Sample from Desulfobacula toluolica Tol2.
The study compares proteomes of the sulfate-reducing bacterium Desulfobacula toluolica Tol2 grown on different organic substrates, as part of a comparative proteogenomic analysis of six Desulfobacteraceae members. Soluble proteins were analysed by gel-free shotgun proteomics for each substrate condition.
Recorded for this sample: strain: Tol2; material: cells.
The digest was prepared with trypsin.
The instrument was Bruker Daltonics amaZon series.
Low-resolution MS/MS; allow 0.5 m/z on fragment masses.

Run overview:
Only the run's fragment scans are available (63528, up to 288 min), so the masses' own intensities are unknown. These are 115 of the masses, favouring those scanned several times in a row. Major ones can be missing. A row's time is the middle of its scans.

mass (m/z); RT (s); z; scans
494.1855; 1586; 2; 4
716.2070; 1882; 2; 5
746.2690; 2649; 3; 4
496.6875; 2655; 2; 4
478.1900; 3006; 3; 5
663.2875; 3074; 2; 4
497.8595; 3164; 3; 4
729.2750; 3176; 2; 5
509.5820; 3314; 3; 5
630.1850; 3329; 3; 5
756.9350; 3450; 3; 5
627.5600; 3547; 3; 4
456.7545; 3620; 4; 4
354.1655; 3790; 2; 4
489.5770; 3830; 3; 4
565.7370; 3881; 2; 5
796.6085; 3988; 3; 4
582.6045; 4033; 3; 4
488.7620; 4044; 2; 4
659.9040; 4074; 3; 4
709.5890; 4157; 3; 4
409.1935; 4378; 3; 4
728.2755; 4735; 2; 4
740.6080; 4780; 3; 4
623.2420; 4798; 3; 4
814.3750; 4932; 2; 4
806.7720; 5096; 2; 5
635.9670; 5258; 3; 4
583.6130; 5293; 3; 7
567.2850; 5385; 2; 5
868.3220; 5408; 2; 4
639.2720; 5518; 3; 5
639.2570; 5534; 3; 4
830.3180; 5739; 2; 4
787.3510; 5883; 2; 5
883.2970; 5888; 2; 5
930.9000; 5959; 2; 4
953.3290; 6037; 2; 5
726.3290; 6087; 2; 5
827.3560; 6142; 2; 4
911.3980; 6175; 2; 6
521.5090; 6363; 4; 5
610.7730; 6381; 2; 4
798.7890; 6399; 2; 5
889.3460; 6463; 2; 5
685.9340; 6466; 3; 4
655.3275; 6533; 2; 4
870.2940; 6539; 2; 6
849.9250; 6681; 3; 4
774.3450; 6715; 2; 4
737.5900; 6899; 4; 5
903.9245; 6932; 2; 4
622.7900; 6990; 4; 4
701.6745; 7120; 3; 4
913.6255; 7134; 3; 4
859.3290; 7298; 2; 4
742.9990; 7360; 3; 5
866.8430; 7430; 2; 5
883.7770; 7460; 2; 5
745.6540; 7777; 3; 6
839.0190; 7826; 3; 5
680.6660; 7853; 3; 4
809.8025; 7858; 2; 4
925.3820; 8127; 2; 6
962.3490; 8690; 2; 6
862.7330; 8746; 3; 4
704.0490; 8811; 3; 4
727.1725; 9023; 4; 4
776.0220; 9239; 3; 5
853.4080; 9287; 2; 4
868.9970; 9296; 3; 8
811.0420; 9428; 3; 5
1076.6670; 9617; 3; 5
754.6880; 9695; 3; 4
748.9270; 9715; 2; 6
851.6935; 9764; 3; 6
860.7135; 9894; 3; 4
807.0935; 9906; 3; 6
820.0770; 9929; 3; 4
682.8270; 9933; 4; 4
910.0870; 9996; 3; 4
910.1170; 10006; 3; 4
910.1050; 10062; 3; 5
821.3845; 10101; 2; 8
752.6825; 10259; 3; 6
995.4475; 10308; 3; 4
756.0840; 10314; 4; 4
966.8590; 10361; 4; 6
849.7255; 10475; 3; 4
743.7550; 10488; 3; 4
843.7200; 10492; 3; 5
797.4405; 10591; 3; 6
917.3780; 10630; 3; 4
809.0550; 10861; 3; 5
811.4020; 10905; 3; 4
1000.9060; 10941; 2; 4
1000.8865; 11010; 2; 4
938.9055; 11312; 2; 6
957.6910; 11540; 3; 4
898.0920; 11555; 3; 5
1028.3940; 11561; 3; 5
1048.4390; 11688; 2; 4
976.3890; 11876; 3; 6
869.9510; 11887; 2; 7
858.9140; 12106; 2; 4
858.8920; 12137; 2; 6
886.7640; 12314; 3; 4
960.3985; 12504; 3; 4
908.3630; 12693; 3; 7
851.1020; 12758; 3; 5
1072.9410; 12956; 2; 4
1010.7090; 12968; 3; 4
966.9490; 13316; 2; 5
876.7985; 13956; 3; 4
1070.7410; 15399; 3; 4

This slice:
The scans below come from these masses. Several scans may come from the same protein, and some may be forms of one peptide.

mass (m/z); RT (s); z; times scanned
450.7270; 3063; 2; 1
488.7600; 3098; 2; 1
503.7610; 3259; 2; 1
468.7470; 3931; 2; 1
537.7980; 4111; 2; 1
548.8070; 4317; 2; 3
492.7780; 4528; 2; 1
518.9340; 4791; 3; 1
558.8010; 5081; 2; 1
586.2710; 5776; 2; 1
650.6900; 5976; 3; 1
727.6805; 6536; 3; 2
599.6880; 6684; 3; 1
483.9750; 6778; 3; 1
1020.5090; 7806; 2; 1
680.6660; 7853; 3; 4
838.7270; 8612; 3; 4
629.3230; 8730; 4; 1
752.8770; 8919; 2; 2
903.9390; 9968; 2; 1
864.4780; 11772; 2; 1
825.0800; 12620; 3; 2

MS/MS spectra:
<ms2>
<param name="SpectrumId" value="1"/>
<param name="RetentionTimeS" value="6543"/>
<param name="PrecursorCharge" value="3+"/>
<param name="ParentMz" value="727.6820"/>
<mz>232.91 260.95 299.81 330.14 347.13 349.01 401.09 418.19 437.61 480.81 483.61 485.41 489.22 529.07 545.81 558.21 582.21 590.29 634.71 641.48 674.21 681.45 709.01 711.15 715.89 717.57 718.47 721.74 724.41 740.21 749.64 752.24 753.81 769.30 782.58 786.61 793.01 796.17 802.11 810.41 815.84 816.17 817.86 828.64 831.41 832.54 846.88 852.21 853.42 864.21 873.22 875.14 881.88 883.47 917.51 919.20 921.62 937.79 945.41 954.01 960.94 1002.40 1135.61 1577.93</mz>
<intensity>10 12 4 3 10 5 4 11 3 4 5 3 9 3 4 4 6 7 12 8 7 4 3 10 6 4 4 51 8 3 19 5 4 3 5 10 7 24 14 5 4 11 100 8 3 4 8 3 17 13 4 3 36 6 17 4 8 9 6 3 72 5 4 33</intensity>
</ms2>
Best hit: FISAGAGIEMDEEKLTAAATR
Conf.: 99%
Source protein: BamB1: aldehyde:ferredoxin oxidoreductase (bamB1, K0N372)
Peak labels:
- y3, 347.13
- y4, 418.19
- y6, 590.29
- y8, 831.41
- y14, 1577.93
- y15++, 817.86
- y16++, 853.42
- y17++, 881.88
- y18++, 917.51
- y19++, 960.94
- b2, 260.95
- b15++, 796.17
- b16++, 846.88
- y5 or b10++, 489.22
- prec-H2O+++, 721.74

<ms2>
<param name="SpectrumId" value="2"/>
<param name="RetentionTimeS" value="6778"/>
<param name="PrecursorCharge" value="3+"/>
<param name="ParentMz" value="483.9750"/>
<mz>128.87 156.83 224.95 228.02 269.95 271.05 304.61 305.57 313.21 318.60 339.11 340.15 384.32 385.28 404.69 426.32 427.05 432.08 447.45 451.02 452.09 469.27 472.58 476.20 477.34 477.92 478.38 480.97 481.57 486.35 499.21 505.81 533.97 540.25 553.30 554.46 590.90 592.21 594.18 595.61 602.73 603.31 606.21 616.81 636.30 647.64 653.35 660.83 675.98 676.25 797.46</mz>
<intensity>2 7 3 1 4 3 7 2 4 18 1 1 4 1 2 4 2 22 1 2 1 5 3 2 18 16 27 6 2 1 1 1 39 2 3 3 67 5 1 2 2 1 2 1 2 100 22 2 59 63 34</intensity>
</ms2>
Best hit: VGLNLRPELLVVK
Conf.: 99%
Source protein: CdhE: CO dehydrogenase/acetyl-CoA synthase complex, gamma subunit (cdhE, K0NHK3)
Peak labels:
- y7, 797.46
- y8++, 477.34
- y9++, 533.97
- y10++, 590.90
- y11++, 647.64
- y11+++, 432.08
- y12++, 676.25
- y12+++, 451.02
- b3, 269.95
- b4, 384.32
- b6, 653.35
- y5-NH3, 554.46
- prec-H2O+++, 478.38
- b4 iso1, 385.28

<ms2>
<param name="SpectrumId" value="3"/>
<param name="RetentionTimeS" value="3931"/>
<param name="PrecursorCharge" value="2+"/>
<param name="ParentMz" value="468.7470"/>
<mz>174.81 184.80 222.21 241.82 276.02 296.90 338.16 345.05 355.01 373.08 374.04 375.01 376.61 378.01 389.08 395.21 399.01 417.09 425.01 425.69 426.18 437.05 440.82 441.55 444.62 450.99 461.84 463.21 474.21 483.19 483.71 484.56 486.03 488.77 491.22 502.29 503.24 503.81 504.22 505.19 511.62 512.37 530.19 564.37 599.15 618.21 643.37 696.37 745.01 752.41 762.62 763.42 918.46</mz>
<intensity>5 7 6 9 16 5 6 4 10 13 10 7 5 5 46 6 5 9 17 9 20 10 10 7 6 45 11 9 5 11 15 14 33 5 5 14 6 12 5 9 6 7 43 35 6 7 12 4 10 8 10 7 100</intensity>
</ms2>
Best hit: SPGMLLYR
Conf.: 99%
Source protein: AsrB1: predicted anaerobic sulfite reductase, subunit B (asrB1, K0NKY6)
Peak labels:
- y2, 338.16
- y3, 450.99
- y4, 564.37
- y6, 752.41
- y6++, 376.61
- b3, 241.82
- b4, 373.08
- b5, 486.03
- b6, 599.15
- b4-H2O, 355.01
- a4, 345.05

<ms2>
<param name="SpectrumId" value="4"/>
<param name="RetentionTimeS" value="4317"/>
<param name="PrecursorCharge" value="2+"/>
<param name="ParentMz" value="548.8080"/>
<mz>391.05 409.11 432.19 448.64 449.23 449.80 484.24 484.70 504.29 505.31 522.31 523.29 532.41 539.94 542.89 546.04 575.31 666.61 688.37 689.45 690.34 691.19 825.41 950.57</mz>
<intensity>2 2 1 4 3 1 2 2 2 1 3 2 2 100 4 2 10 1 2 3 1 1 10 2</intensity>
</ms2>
Best hit: EAAHLPAFLK
Conf.: 99%
Source protein: CdhE: CO dehydrogenase/acetyl-CoA synthase complex, gamma subunit (cdhE, K0NHK3)
Peak labels:
- y5, 575.31
- y6, 688.37
- y7, 825.41
- y8++, 448.64
- y9++, 484.24
- b5, 522.31
- prec-H2O++, 539.94

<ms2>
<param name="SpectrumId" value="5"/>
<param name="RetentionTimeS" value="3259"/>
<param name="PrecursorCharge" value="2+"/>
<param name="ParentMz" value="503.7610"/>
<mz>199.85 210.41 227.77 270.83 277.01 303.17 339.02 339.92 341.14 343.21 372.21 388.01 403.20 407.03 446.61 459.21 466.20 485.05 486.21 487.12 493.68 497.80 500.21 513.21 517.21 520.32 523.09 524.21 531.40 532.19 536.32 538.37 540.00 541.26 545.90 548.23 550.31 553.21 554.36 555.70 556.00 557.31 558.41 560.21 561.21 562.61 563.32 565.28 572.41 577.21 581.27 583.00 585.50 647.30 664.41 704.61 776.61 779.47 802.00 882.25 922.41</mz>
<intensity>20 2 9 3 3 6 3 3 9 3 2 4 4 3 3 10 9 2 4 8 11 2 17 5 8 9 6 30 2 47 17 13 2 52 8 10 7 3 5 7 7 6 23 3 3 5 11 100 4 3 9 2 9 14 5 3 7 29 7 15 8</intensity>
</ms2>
Best hit: NIDVVYGAR
Conf.: 99%
Source protein: AsrB1: predicted anaerobic sulfite reductase, subunit B (asrB1, K0NKY6)
Peak labels:
- y3, 303.17
- y4, 466.20
- y5, 565.28
- y6, 664.41
- y7, 779.47
- b3, 343.21
- b5, 541.26
- y5-NH3, 548.23
- y6-NH3, 647.30
- b5-NH3, 524.21

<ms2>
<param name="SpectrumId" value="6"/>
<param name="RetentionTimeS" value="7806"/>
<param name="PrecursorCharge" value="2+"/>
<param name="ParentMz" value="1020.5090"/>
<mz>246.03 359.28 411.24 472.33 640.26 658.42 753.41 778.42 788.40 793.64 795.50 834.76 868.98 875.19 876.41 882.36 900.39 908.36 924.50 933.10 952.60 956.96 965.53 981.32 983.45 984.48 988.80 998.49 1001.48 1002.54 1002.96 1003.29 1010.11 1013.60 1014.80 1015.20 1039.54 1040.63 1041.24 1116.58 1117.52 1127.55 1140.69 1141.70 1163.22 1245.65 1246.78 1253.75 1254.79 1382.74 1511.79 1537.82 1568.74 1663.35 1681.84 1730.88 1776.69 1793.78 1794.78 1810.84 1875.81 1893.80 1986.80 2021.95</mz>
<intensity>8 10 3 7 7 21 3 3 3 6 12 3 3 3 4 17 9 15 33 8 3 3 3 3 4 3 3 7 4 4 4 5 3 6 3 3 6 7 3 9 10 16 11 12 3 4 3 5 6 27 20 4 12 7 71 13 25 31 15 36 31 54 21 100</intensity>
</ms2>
Best hit: TQEGIEELTDEHWLLVK
Conf.: 99%
Source protein: DsrC: sulfite reductase, dissimilatory-type, gamma subunit (dsrC, K0N9I4)
Peak labels:
- y2, 246.03
- y4, 472.33
- y6, 795.50
- y7, 924.50
- y8, 1039.54
- y9, 1140.69
- y10, 1253.75
- y12, 1511.79
- y14, 1681.84
- y15, 1810.84
- b8, 900.39
- b9, 1001.48
- b10, 1116.58
- b11, 1245.65
- b13, 1568.74
- b16, 1893.80
- y6-NH3, 778.42
- b6-H2O, 640.26
- b8-H2O, 882.36
- b9-H2O, 983.45
- b15-H2O, 1776.69
- b16-H2O, 1875.81
- y3 or b3, 359.28
- y5 or b6, 658.42
- y11 or b12, 1382.74
- b11 iso1, 1246.78

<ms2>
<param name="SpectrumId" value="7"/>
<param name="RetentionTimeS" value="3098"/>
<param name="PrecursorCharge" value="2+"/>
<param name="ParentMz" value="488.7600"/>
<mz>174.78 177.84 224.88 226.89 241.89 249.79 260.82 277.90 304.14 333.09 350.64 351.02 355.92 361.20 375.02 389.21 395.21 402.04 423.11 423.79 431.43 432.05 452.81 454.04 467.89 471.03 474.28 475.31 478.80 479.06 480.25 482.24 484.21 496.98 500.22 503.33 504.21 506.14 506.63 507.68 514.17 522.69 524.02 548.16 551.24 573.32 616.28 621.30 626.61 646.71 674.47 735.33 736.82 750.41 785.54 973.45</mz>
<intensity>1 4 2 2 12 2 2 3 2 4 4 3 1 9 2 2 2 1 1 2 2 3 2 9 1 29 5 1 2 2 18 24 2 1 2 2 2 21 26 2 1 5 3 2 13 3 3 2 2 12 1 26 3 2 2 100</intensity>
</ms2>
Best hit: LQNFIGER
Conf.: 98%
Source protein: PurH2: phosphoribosylaminoimidazolecarboxamide formyltransferase (purH2, K0NH39)
Peak labels:
- y3, 361.20
- y4, 474.28
- y5, 621.30
- y6, 735.33
- b2, 241.89
- b4, 503.33
- b5, 616.28
- y4 iso1, 475.31

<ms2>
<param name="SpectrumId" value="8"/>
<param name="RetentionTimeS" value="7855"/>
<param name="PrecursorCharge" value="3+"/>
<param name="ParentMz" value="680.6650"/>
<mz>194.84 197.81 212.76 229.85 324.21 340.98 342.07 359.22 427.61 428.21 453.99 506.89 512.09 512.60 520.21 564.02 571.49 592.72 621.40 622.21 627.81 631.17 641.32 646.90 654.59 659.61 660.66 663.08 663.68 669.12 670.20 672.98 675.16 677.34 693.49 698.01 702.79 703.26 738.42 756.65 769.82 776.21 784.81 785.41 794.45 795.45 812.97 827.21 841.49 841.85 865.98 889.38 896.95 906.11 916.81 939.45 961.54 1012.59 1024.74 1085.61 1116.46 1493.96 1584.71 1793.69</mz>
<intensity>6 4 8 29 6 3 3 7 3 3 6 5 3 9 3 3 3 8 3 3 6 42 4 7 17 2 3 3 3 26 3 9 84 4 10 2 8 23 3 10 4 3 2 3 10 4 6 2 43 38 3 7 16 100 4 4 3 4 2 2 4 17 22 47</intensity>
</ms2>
Best hit: TQEGIEELTDEHWLLVK
Conf.: 99%
Source protein: DsrC: sulfite reductase, dissimilatory-type, gamma subunit (dsrC, K0N9I4)
Peak labels:
- y8++, 520.21
- y12++, 756.65
- y13++, 812.97
- y15++, 906.11
- b2, 229.85
- b10, 1116.46
- b13++, 784.81
- y15-H2O++, 896.95
- y14++ or b14++, 841.49

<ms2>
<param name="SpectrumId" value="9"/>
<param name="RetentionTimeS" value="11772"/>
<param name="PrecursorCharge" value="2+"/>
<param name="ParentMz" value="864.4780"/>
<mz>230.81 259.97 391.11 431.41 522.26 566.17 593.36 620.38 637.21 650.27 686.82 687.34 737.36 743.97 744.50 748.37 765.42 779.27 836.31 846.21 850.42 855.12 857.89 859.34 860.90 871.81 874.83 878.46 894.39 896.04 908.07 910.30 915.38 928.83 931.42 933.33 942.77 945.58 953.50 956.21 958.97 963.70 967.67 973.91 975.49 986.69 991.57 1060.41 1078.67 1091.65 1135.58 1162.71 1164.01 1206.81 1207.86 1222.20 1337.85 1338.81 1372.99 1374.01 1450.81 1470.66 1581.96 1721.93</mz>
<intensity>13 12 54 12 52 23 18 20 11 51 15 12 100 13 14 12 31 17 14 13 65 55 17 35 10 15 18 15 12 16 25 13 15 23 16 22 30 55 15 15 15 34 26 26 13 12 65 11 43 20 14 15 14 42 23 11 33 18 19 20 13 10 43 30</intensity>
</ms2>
Best hit: GIANPIAQILSGAMMLK
Conf.: 99%
Source protein: 3-isopropylmalate dehydrogenase (leuB, K0ND06)
Peak labels:
- y2, 259.97
- y3, 391.11
- y4, 522.26
- y5, 593.36
- y6, 650.27
- y7, 737.36
- y8, 850.42
- y9, 963.70
- y10, 1091.65
- y11, 1162.71
- y13, 1372.99
- y13++, 686.82
- y14++, 743.97
- y16++, 836.31
- b6, 566.17
- b7, 637.21
- b8, 765.42
- b9, 878.46
- b10, 991.57
- b11, 1078.67
- b12, 1135.58
- b13, 1206.81
- b14, 1337.85
- b16, 1581.96
- b7-NH3, 620.38
- b8-NH3, 748.37
- b15-H2O, 1450.81
- prec-H2O++, 855.12
- b13 iso1, 1207.86
- b14 iso1, 1338.81
- y13 iso1, 1374.01

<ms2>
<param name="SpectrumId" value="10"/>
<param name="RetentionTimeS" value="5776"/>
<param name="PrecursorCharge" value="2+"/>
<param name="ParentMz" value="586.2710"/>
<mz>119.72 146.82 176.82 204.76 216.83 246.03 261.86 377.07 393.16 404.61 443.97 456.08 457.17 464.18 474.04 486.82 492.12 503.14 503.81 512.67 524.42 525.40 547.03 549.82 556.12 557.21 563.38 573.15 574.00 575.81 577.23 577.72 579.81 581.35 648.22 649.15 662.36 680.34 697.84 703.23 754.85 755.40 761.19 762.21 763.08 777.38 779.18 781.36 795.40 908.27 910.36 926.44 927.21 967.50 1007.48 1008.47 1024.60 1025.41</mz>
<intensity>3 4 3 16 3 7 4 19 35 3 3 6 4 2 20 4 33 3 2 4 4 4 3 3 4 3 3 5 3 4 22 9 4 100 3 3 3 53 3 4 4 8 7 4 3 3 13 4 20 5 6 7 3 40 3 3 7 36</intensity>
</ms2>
Best hit: FGGDDVGMFVK
Conf.: 99%
Source protein: CdhE: CO dehydrogenase/acetyl-CoA synthase complex, gamma subunit (cdhE, K0NHK3)
Peak labels:
- y2, 246.03
- y3, 393.16
- y4, 524.42
- y5, 581.35
- y6, 680.34
- y7, 795.40
- y8, 910.36
- y9, 967.50
- b2, 204.76
- b4, 377.07
- b5, 492.12
- b7, 648.22
- b8, 779.18
- b9, 926.44
- b10, 1025.41
- y6-H2O, 662.36
- y7-H2O, 777.38
- b5-H2O, 474.04
- b6-H2O, 573.15
- b8-H2O, 761.19
- b9-H2O, 908.27
- prec-H2O++, 577.23
- b8-H2O iso1, 762.21

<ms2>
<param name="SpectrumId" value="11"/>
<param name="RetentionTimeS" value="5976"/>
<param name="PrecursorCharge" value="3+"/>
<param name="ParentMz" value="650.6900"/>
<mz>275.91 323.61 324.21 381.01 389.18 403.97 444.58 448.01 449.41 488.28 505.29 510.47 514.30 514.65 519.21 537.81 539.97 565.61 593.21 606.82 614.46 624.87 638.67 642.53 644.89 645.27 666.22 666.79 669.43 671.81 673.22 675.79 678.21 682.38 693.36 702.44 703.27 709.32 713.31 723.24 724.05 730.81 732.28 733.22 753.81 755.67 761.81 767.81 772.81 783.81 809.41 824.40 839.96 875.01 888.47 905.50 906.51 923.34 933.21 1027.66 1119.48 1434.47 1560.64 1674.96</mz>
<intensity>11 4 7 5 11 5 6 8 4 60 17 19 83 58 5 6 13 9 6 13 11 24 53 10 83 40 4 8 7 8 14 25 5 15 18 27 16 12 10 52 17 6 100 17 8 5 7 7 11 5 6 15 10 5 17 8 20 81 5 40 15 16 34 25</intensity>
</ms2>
Best hit: TQHTLQDVPVETIVITR
Conf.: 99%
Source protein: TonB-dependent receptor (TOL2_C09460, K0NGZ0)
Peak labels:
- y3, 389.18
- y4, 488.28
- y6, 702.44
- y9, 1027.66
- y9++, 514.30
- b6, 709.32
- b7, 824.40
- b8, 923.34
- b10, 1119.48
- b11++, 624.87
- b12++, 675.79
- b13++, 732.28
- b15, 1674.96
- b16++, 888.47
- y9-H2O++, 505.29
- b8-H2O, 905.50
- b12-NH3++ or b12-H2O++, 666.79
- b14-H2O++ or b14-NH3++, 772.81
- prec-H2O+++, 644.89
- y6 iso1, 703.27

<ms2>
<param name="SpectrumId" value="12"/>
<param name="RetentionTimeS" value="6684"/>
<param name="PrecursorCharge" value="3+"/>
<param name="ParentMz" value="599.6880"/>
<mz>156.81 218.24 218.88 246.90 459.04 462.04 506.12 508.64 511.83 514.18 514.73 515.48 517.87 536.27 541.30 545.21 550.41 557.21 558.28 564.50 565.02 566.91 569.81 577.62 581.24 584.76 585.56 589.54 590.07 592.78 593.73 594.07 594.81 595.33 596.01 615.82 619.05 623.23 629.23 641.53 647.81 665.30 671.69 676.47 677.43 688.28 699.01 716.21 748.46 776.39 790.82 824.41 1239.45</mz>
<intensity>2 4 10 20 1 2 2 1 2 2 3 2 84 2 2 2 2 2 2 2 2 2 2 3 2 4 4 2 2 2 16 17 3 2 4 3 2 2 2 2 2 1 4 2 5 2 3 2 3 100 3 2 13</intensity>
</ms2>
Best hit: VFPTLASASPLKPEIVK
Conf.: 95%
Source protein: 3-isopropylmalate dehydrogenase (leuB, K0ND06)
Peak labels:
- y8++, 462.04
- y11++, 584.76
- y12, 1239.45
- y15+++, 517.87
- b2, 246.90
- b6, 629.23
- b7, 716.21
- a2, 218.88
- b15++ or y15++, 776.39
- prec-H2O+++, 593.73

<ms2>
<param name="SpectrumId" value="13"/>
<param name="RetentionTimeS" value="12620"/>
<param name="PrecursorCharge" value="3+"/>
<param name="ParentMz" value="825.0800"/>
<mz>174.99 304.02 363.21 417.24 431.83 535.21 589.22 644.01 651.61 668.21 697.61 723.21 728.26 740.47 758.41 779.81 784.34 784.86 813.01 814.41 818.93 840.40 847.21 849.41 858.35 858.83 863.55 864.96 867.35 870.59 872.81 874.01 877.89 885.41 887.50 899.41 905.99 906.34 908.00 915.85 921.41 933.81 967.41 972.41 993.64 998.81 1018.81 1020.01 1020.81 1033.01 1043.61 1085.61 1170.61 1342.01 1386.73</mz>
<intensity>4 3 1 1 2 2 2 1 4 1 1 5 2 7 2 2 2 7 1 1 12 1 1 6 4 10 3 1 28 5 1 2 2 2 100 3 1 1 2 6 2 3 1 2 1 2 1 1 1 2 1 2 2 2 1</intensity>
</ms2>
Best hit: YGGIVVMSDFTSESLFPLLLER
Conf.: 90%
Source protein: CdhE: CO dehydrogenase/acetyl-CoA synthase complex, gamma subunit (cdhE, K0NHK3)
Peak labels:
- y1, 174.99
- y2, 304.02
- y6, 740.47
- y7, 887.50
- y15++, 877.89
- b16++, 867.35
- b17++, 915.85
- b18++, 972.41
- b20++, 1085.61
- y7-NH3, 870.59
- b15-H2O++, 784.86
- b16-H2O++, 858.35
- prec-H2O+++, 818.93

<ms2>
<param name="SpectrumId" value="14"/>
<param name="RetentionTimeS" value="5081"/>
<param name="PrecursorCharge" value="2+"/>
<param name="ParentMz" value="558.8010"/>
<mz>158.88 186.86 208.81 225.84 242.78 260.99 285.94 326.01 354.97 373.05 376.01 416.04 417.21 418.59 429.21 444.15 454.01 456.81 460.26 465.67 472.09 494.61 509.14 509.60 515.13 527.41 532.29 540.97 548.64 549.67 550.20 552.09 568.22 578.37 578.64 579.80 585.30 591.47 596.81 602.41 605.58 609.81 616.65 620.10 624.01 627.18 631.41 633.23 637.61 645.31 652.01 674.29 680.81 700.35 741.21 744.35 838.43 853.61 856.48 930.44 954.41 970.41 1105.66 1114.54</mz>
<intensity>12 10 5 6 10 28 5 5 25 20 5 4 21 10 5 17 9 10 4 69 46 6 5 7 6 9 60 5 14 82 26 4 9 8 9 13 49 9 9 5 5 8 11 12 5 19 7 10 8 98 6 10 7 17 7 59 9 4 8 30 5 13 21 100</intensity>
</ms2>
Best hit: VSWVIDGVNK
Conf.: 99%
Source protein: PurH2: phosphoribosylaminoimidazolecarboxamide formyltransferase (purH2, K0NH39)
Peak labels:
- y2, 260.99
- y4, 417.21
- y5, 532.29
- y6, 645.31
- y7, 744.35
- y8, 930.44
- y8++, 465.67
- y9++, 509.14
- b3, 373.05
- b4, 472.09
- b5, 585.30
- b6, 700.35
- b8, 856.48
- b9, 970.41
- y5-NH3, 515.13
- y8-H2O++, 456.81
- b8-H2O, 838.43
- a4, 444.15
- prec-H2O++, 549.67
- imm W, 158.88

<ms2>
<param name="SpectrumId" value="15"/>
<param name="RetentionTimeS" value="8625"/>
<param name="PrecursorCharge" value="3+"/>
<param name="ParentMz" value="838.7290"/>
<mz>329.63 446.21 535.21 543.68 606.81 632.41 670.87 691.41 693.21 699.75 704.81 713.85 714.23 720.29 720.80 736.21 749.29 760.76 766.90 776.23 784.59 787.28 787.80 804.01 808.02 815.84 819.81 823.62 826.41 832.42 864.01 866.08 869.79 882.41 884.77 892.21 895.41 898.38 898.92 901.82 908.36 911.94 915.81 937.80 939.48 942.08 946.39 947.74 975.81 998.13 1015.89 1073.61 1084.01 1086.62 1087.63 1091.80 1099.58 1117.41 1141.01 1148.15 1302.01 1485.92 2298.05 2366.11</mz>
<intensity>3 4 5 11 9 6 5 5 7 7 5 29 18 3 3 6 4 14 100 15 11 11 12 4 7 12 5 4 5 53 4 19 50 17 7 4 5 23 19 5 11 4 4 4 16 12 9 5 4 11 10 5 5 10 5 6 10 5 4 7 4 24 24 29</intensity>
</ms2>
Best hit: DVPGIQTSYHNDVFGTYTWLAK isolated at M+2
Conf.: 99%
Source protein: TonB-dependent receptor (TOL2_C09460, K0NGZ0)
Peak labels:
- y7, 882.41
- y8, 939.48
- y9, 1086.62
- y9++, 543.68
- y13++, 776.23
- y15++, 901.82
- y17++, 1015.89
- y20, 2298.05
- y20+++, 766.90
- b11++, 606.81
- b13++, 713.85
- b14++, 787.80
- b15++, 815.84
- b17++, 947.74
- b20++, 1148.15
- b21, 2366.11
- y20-H2O+++, 760.76
- b7-H2O, 693.21
- b13-H2O++, 704.81
- prec-H2O+++, 832.42
- y9 iso1, 1087.63

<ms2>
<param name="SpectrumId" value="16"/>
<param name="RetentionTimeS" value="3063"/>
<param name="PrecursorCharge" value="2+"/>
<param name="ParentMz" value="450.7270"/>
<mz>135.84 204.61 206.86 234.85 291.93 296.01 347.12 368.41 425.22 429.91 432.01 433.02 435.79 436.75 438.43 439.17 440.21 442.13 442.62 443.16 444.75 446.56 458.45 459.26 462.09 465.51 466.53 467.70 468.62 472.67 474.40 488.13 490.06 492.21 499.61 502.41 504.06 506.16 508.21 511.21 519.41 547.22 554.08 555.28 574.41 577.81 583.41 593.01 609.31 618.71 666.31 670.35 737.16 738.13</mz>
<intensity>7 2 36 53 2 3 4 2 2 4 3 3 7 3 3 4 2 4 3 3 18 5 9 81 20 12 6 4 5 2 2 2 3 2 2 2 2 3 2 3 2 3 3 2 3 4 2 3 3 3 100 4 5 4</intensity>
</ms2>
Best hit: YAGFDVTK
Conf.: 95%
Source protein: Large ribosomal subunit protein bL31 (rpmE, K0N745)
Peak labels:
- y3, 347.12
- y4, 462.09
- y5, 609.31
- y6, 666.31
- b2, 234.85
- b4, 439.17
- b5, 554.08
- a2, 206.86

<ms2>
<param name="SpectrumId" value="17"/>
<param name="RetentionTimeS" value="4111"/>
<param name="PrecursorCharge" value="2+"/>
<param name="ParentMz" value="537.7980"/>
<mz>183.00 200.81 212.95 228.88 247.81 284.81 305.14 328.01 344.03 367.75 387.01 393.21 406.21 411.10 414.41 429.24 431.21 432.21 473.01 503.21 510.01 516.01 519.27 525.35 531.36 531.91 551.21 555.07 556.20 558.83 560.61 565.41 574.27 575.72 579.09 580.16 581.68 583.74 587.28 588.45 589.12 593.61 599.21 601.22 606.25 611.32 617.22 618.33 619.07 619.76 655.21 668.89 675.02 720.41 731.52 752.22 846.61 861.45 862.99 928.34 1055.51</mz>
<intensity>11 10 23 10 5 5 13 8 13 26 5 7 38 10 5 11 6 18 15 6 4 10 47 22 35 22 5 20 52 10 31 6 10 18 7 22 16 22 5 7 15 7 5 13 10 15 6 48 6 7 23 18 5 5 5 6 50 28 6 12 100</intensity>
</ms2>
Best hit: LDDIVITGTK
Conf.: 99%
Source protein: TonB-dependent receptor (TOL2_C09460, K0NGZ0)
Peak labels:
- y3, 305.14
- y4, 406.21
- y5, 519.27
- y6, 618.33
- y7, 731.52
- y8, 846.61
- b3, 344.03
- b5, 556.20
- b9, 928.34
- a4, 429.24

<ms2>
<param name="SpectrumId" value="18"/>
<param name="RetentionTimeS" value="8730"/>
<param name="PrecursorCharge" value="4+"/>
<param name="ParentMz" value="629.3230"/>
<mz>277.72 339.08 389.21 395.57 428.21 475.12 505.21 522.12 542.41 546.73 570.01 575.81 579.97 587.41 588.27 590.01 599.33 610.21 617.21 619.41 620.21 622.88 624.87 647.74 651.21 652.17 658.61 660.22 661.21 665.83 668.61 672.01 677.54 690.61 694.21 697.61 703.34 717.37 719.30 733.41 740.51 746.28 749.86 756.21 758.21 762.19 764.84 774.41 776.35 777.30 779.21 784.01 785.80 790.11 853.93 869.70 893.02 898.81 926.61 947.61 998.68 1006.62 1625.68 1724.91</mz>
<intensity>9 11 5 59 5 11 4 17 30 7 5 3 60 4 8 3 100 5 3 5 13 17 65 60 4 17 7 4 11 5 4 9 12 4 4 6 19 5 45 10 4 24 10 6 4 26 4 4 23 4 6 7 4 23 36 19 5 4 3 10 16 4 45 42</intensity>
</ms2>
Best hit: HRDGNPIPGVMPILAGLGSPQEMK
Conf.: 99%
Source protein: BamB1: aldehyde:ferredoxin oxidoreductase (bamB1, K0N372)
Peak labels:
- y6, 719.30
- y7, 776.35
- y15++, 785.80
- y17, 1724.91
- b6++, 339.08
- b7++, 395.57
- b10++, 522.12
- b14++, 749.86
- b16, 1625.68
- b18+++, 599.33
- b21+++, 703.34
- y7-H2O, 758.21
- y17-H2O++, 853.93
- b6-NH3, 660.22
- b23+++ or b7, 790.11
- prec-H2O++++, 624.87
- y7 iso1, 777.30

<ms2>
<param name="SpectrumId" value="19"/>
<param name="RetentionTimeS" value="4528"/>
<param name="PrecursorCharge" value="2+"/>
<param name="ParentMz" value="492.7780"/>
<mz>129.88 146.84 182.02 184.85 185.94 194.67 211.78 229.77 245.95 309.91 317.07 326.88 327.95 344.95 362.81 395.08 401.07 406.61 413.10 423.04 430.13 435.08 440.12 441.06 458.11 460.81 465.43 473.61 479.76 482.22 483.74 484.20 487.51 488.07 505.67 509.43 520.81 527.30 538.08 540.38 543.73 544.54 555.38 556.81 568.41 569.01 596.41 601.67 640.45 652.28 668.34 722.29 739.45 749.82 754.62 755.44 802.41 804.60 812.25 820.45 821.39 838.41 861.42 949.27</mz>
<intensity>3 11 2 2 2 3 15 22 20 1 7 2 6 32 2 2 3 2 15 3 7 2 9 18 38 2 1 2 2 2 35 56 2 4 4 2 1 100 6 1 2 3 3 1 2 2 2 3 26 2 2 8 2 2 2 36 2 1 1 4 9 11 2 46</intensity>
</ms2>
Best hit: DNDLPLAVK
Conf.: 99%
Source protein: CdhE: CO dehydrogenase/acetyl-CoA synthase complex, gamma subunit (cdhE, K0NHK3)
Peak labels:
- y1, 146.84
- y2, 245.95
- y5, 527.30
- y6, 640.45
- y7, 755.44
- b2, 229.77
- b3, 344.95
- b4, 458.11
- b7, 739.45
- b8, 838.41
- y1-NH3, 129.88
- y4-NH3, 413.10
- b2-H2O, 211.78
- b3-NH3, 327.95
- b4-H2O, 440.12
- b4-NH3, 441.06
- b5-NH3, 538.08
- b7-NH3, 722.29
- b8-H2O, 820.45
- b8-NH3, 821.39
- prec-H2O++, 483.74

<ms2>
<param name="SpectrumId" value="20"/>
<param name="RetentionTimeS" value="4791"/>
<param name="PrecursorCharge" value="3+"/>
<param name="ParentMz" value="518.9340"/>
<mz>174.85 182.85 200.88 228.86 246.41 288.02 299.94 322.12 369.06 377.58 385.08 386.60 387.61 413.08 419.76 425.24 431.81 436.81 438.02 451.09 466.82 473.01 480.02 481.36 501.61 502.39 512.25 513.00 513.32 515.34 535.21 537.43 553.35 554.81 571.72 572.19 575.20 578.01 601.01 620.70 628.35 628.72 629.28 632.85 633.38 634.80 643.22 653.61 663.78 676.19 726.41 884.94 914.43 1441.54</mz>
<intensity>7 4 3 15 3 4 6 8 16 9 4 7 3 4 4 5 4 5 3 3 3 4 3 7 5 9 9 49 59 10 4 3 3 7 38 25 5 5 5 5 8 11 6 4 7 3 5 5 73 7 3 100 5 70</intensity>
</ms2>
Best hit: IDAIIKEEMSHIR
Conf.: 99%
Source protein: Rbr5: rubrerythrin (rbr5, K0NJ52)
Peak labels:
- y1, 174.85
- y2, 288.02
- y3, 425.24
- y4, 512.25
- y5, 643.22
- y5++, 322.12
- y6++, 386.60
- y7++, 451.09
- y8++, 515.34
- y9++, 571.72
- y10++, 628.72
- y11++, 663.78
- y12, 1441.54
- b2, 228.86
- b3, 299.94
- b4, 413.08
- y6-H2O++, 377.58
- a2, 200.88
- a4, 385.08
- prec-H2O+++, 513.00

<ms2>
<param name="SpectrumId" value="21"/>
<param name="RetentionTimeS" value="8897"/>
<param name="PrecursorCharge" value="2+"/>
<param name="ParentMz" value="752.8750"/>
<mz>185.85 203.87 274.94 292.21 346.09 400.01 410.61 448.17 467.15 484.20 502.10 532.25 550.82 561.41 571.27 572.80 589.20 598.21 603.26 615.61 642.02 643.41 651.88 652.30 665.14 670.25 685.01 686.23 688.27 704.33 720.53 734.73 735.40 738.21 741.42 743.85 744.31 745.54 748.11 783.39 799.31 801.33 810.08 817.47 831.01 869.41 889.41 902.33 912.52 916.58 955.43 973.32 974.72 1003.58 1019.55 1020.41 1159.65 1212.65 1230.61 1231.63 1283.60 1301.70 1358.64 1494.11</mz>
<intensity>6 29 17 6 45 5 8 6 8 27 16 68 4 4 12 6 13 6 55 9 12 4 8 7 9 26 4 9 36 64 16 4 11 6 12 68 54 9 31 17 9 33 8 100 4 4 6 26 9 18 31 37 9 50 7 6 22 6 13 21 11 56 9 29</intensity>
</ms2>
Best hit: DSEGLSVLTAWAAGK
Conf.: 99%
Source protein: CdhE: CO dehydrogenase/acetyl-CoA synthase complex, gamma subunit (cdhE, K0NHK3)
Peak labels:
- y2, 203.87
- y3, 274.94
- y4, 346.09
- y5, 532.25
- y6, 603.26
- y7, 704.33
- y8, 817.47
- y9, 916.58
- y10, 1003.58
- y13++, 651.88
- b5, 502.10
- b6, 589.20
- b7, 688.27
- b8, 801.33
- b9, 902.33
- b10, 973.32
- b11, 1159.65
- b12, 1230.61
- b13, 1301.70
- b14, 1358.64
- y8-H2O, 799.31
- b5-H2O, 484.20
- b6-H2O, 571.27
- b7-H2O, 670.25
- b8-H2O, 783.39
- b10-H2O, 955.43
- b12-H2O, 1212.65
- b13-H2O, 1283.60
- y7-H2O or y14-H2O++, 686.23
- prec-H2O++, 743.85

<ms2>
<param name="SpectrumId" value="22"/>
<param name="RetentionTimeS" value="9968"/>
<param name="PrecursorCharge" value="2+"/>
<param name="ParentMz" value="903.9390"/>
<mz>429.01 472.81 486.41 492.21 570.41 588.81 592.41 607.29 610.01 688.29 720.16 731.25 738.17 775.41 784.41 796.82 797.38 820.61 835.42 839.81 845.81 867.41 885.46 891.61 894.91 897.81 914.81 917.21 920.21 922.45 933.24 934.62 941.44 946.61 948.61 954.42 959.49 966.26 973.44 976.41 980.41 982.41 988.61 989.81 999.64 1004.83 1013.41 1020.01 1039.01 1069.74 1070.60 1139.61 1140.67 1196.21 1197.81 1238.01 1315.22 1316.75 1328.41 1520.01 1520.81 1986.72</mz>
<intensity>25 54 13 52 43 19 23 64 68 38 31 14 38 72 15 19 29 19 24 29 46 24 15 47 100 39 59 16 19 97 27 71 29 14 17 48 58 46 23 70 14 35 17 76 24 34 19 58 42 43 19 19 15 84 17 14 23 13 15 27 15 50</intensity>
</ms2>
Best hit: LTYTMGAFSDLDFGLR
Conf.: 99%
Source protein: BamB1: aldehyde:ferredoxin oxidoreductase (bamB1, K0N372)
Peak labels:
- y4, 492.21
- y5, 607.29
- y7, 835.42
- y8, 922.45
- y9, 1069.74
- y11, 1197.81
- y12, 1328.41
- y14++, 796.82
- b5, 610.01
- b7, 738.17
- b8, 885.46
- b5-H2O, 592.41
- b8-H2O, 867.41
- b9-H2O, 954.42
- y6 or b7-H2O, 720.16
- prec-H2O++, 894.91
- y9 iso1, 1070.60

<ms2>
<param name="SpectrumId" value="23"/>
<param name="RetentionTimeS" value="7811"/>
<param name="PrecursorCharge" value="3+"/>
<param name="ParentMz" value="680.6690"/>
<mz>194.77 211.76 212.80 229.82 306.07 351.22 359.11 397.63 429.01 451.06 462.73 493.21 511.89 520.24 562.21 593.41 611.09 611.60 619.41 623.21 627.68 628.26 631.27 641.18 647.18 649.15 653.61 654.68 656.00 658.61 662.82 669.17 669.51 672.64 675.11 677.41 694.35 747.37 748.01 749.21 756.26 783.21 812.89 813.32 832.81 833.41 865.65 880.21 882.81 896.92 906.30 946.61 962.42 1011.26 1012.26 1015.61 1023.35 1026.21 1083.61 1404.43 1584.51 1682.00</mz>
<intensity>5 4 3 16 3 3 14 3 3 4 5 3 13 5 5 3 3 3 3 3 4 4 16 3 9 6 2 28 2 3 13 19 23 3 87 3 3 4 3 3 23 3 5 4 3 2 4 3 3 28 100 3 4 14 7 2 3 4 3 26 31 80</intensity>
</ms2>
The same precursor as scan 8. The peaks in common include scan 8's b2, y8++, y12++, y13++ and y15++.
Best hit: TQEGIEELTDEHWLLVK
Conf.: 99%
Source protein: DsrC: sulfite reductase, dissimilatory-type, gamma subunit (dsrC, K0N9I4)
Peak labels:
- y7++, 462.73
- y8++, 520.24
- y12++, 756.26
- y13++, 812.89
- y14, 1682.00
- y15++, 906.30
- y16+++, 647.18
- b2, 229.82
- b11++, 623.21
- y12-H2O++, 747.37
- y15-H2O++, 896.92
- b3 or y3, 359.11

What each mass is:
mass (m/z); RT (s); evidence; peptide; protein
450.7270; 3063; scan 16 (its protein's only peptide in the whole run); YAGFDVTK; rpmE (rests on one peptide)
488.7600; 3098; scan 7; LQNFIGER; purH2
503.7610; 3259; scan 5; NIDVVYGAR; asrB1
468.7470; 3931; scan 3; SPGMLLYR; asrB1
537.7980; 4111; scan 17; LDDIVITGTK; TonB-dependent receptor (K0NGZ0)
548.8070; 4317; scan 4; EAAHLPAFLK; cdhE
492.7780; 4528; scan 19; DNDLPLAVK; cdhE
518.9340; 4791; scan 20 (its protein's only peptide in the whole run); IDAIIKEEMSHIR; rbr5 (rests on one peptide)
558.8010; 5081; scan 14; VSWVIDGVNK; purH2
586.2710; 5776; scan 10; FGGDDVGMFVK; cdhE
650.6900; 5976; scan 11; TQHTLQDVPVETIVITR; TonB-dependent receptor (K0NGZ0)
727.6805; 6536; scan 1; FISAGAGIEMDEEKLTAAATR; bamB1
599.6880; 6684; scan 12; VFPTLASASPLKPEIVK; leuB
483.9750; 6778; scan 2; VGLNLRPELLVVK; cdhE
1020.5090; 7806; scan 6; TQEGIEELTDEHWLLVK; dsrC
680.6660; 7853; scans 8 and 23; TQEGIEELTDEHWLLVK; dsrC
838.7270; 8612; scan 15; DVPGIQTSYHNDVFGTYTWLAK isolated at M+2; TonB-dependent receptor (K0NGZ0)
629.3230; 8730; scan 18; HRDGNPIPGVMPILAGLGSPQEMK; bamB1
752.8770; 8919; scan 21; DSEGLSVLTAWAAGK; cdhE
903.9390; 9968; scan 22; LTYTMGAFSDLDFGLR; bamB1
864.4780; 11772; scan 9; GIANPIAQILSGAMMLK; leuB
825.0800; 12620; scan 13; YGGIVVMSDFTSESLFPLLLER; cdhE

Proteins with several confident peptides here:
- Scans 1, 18 and 22: 3 peptides of BamB1: aldehyde:ferredoxin oxidoreductase (bamB1, K0N372). These scans cover residues 230-253, 326-341 and 554-574 of its 668 residues.
- Scans 2, 4, 10, 13, 19 and 21: 6 peptides of CdhE: CO dehydrogenase/acetyl-CoA synthase complex, gamma subunit (cdhE, K0NHK3). These scans cover residues 122-134, 199-207, 289-310, 369-394 and 435-444 of its 446 residues.
- Scans 3 and 5: 2 peptides of AsrB1: predicted anaerobic sulfite reductase, subunit B (asrB1, K0NKY6). These scans cover residues 145-161 of its 281 residues.
- Scans 7 and 14: 2 peptides of PurH2: phosphoribosylaminoimidazolecarboxamide formyltransferase (purH2, K0NH39). These scans cover residues 39-48 and 210-217 of its 416 residues.
- Scans 9 and 12: 2 peptides of 3-isopropylmalate dehydrogenase (leuB, K0ND06). These scans cover residues 110-126 and 291-307 of its 359 residues.
- Scans 11, 15 and 17: 3 peptides of TonB-dependent receptor (TOL2_C09460, K0NGZ0). These scans cover residues 33-59 and 76-97 of its 649 residues.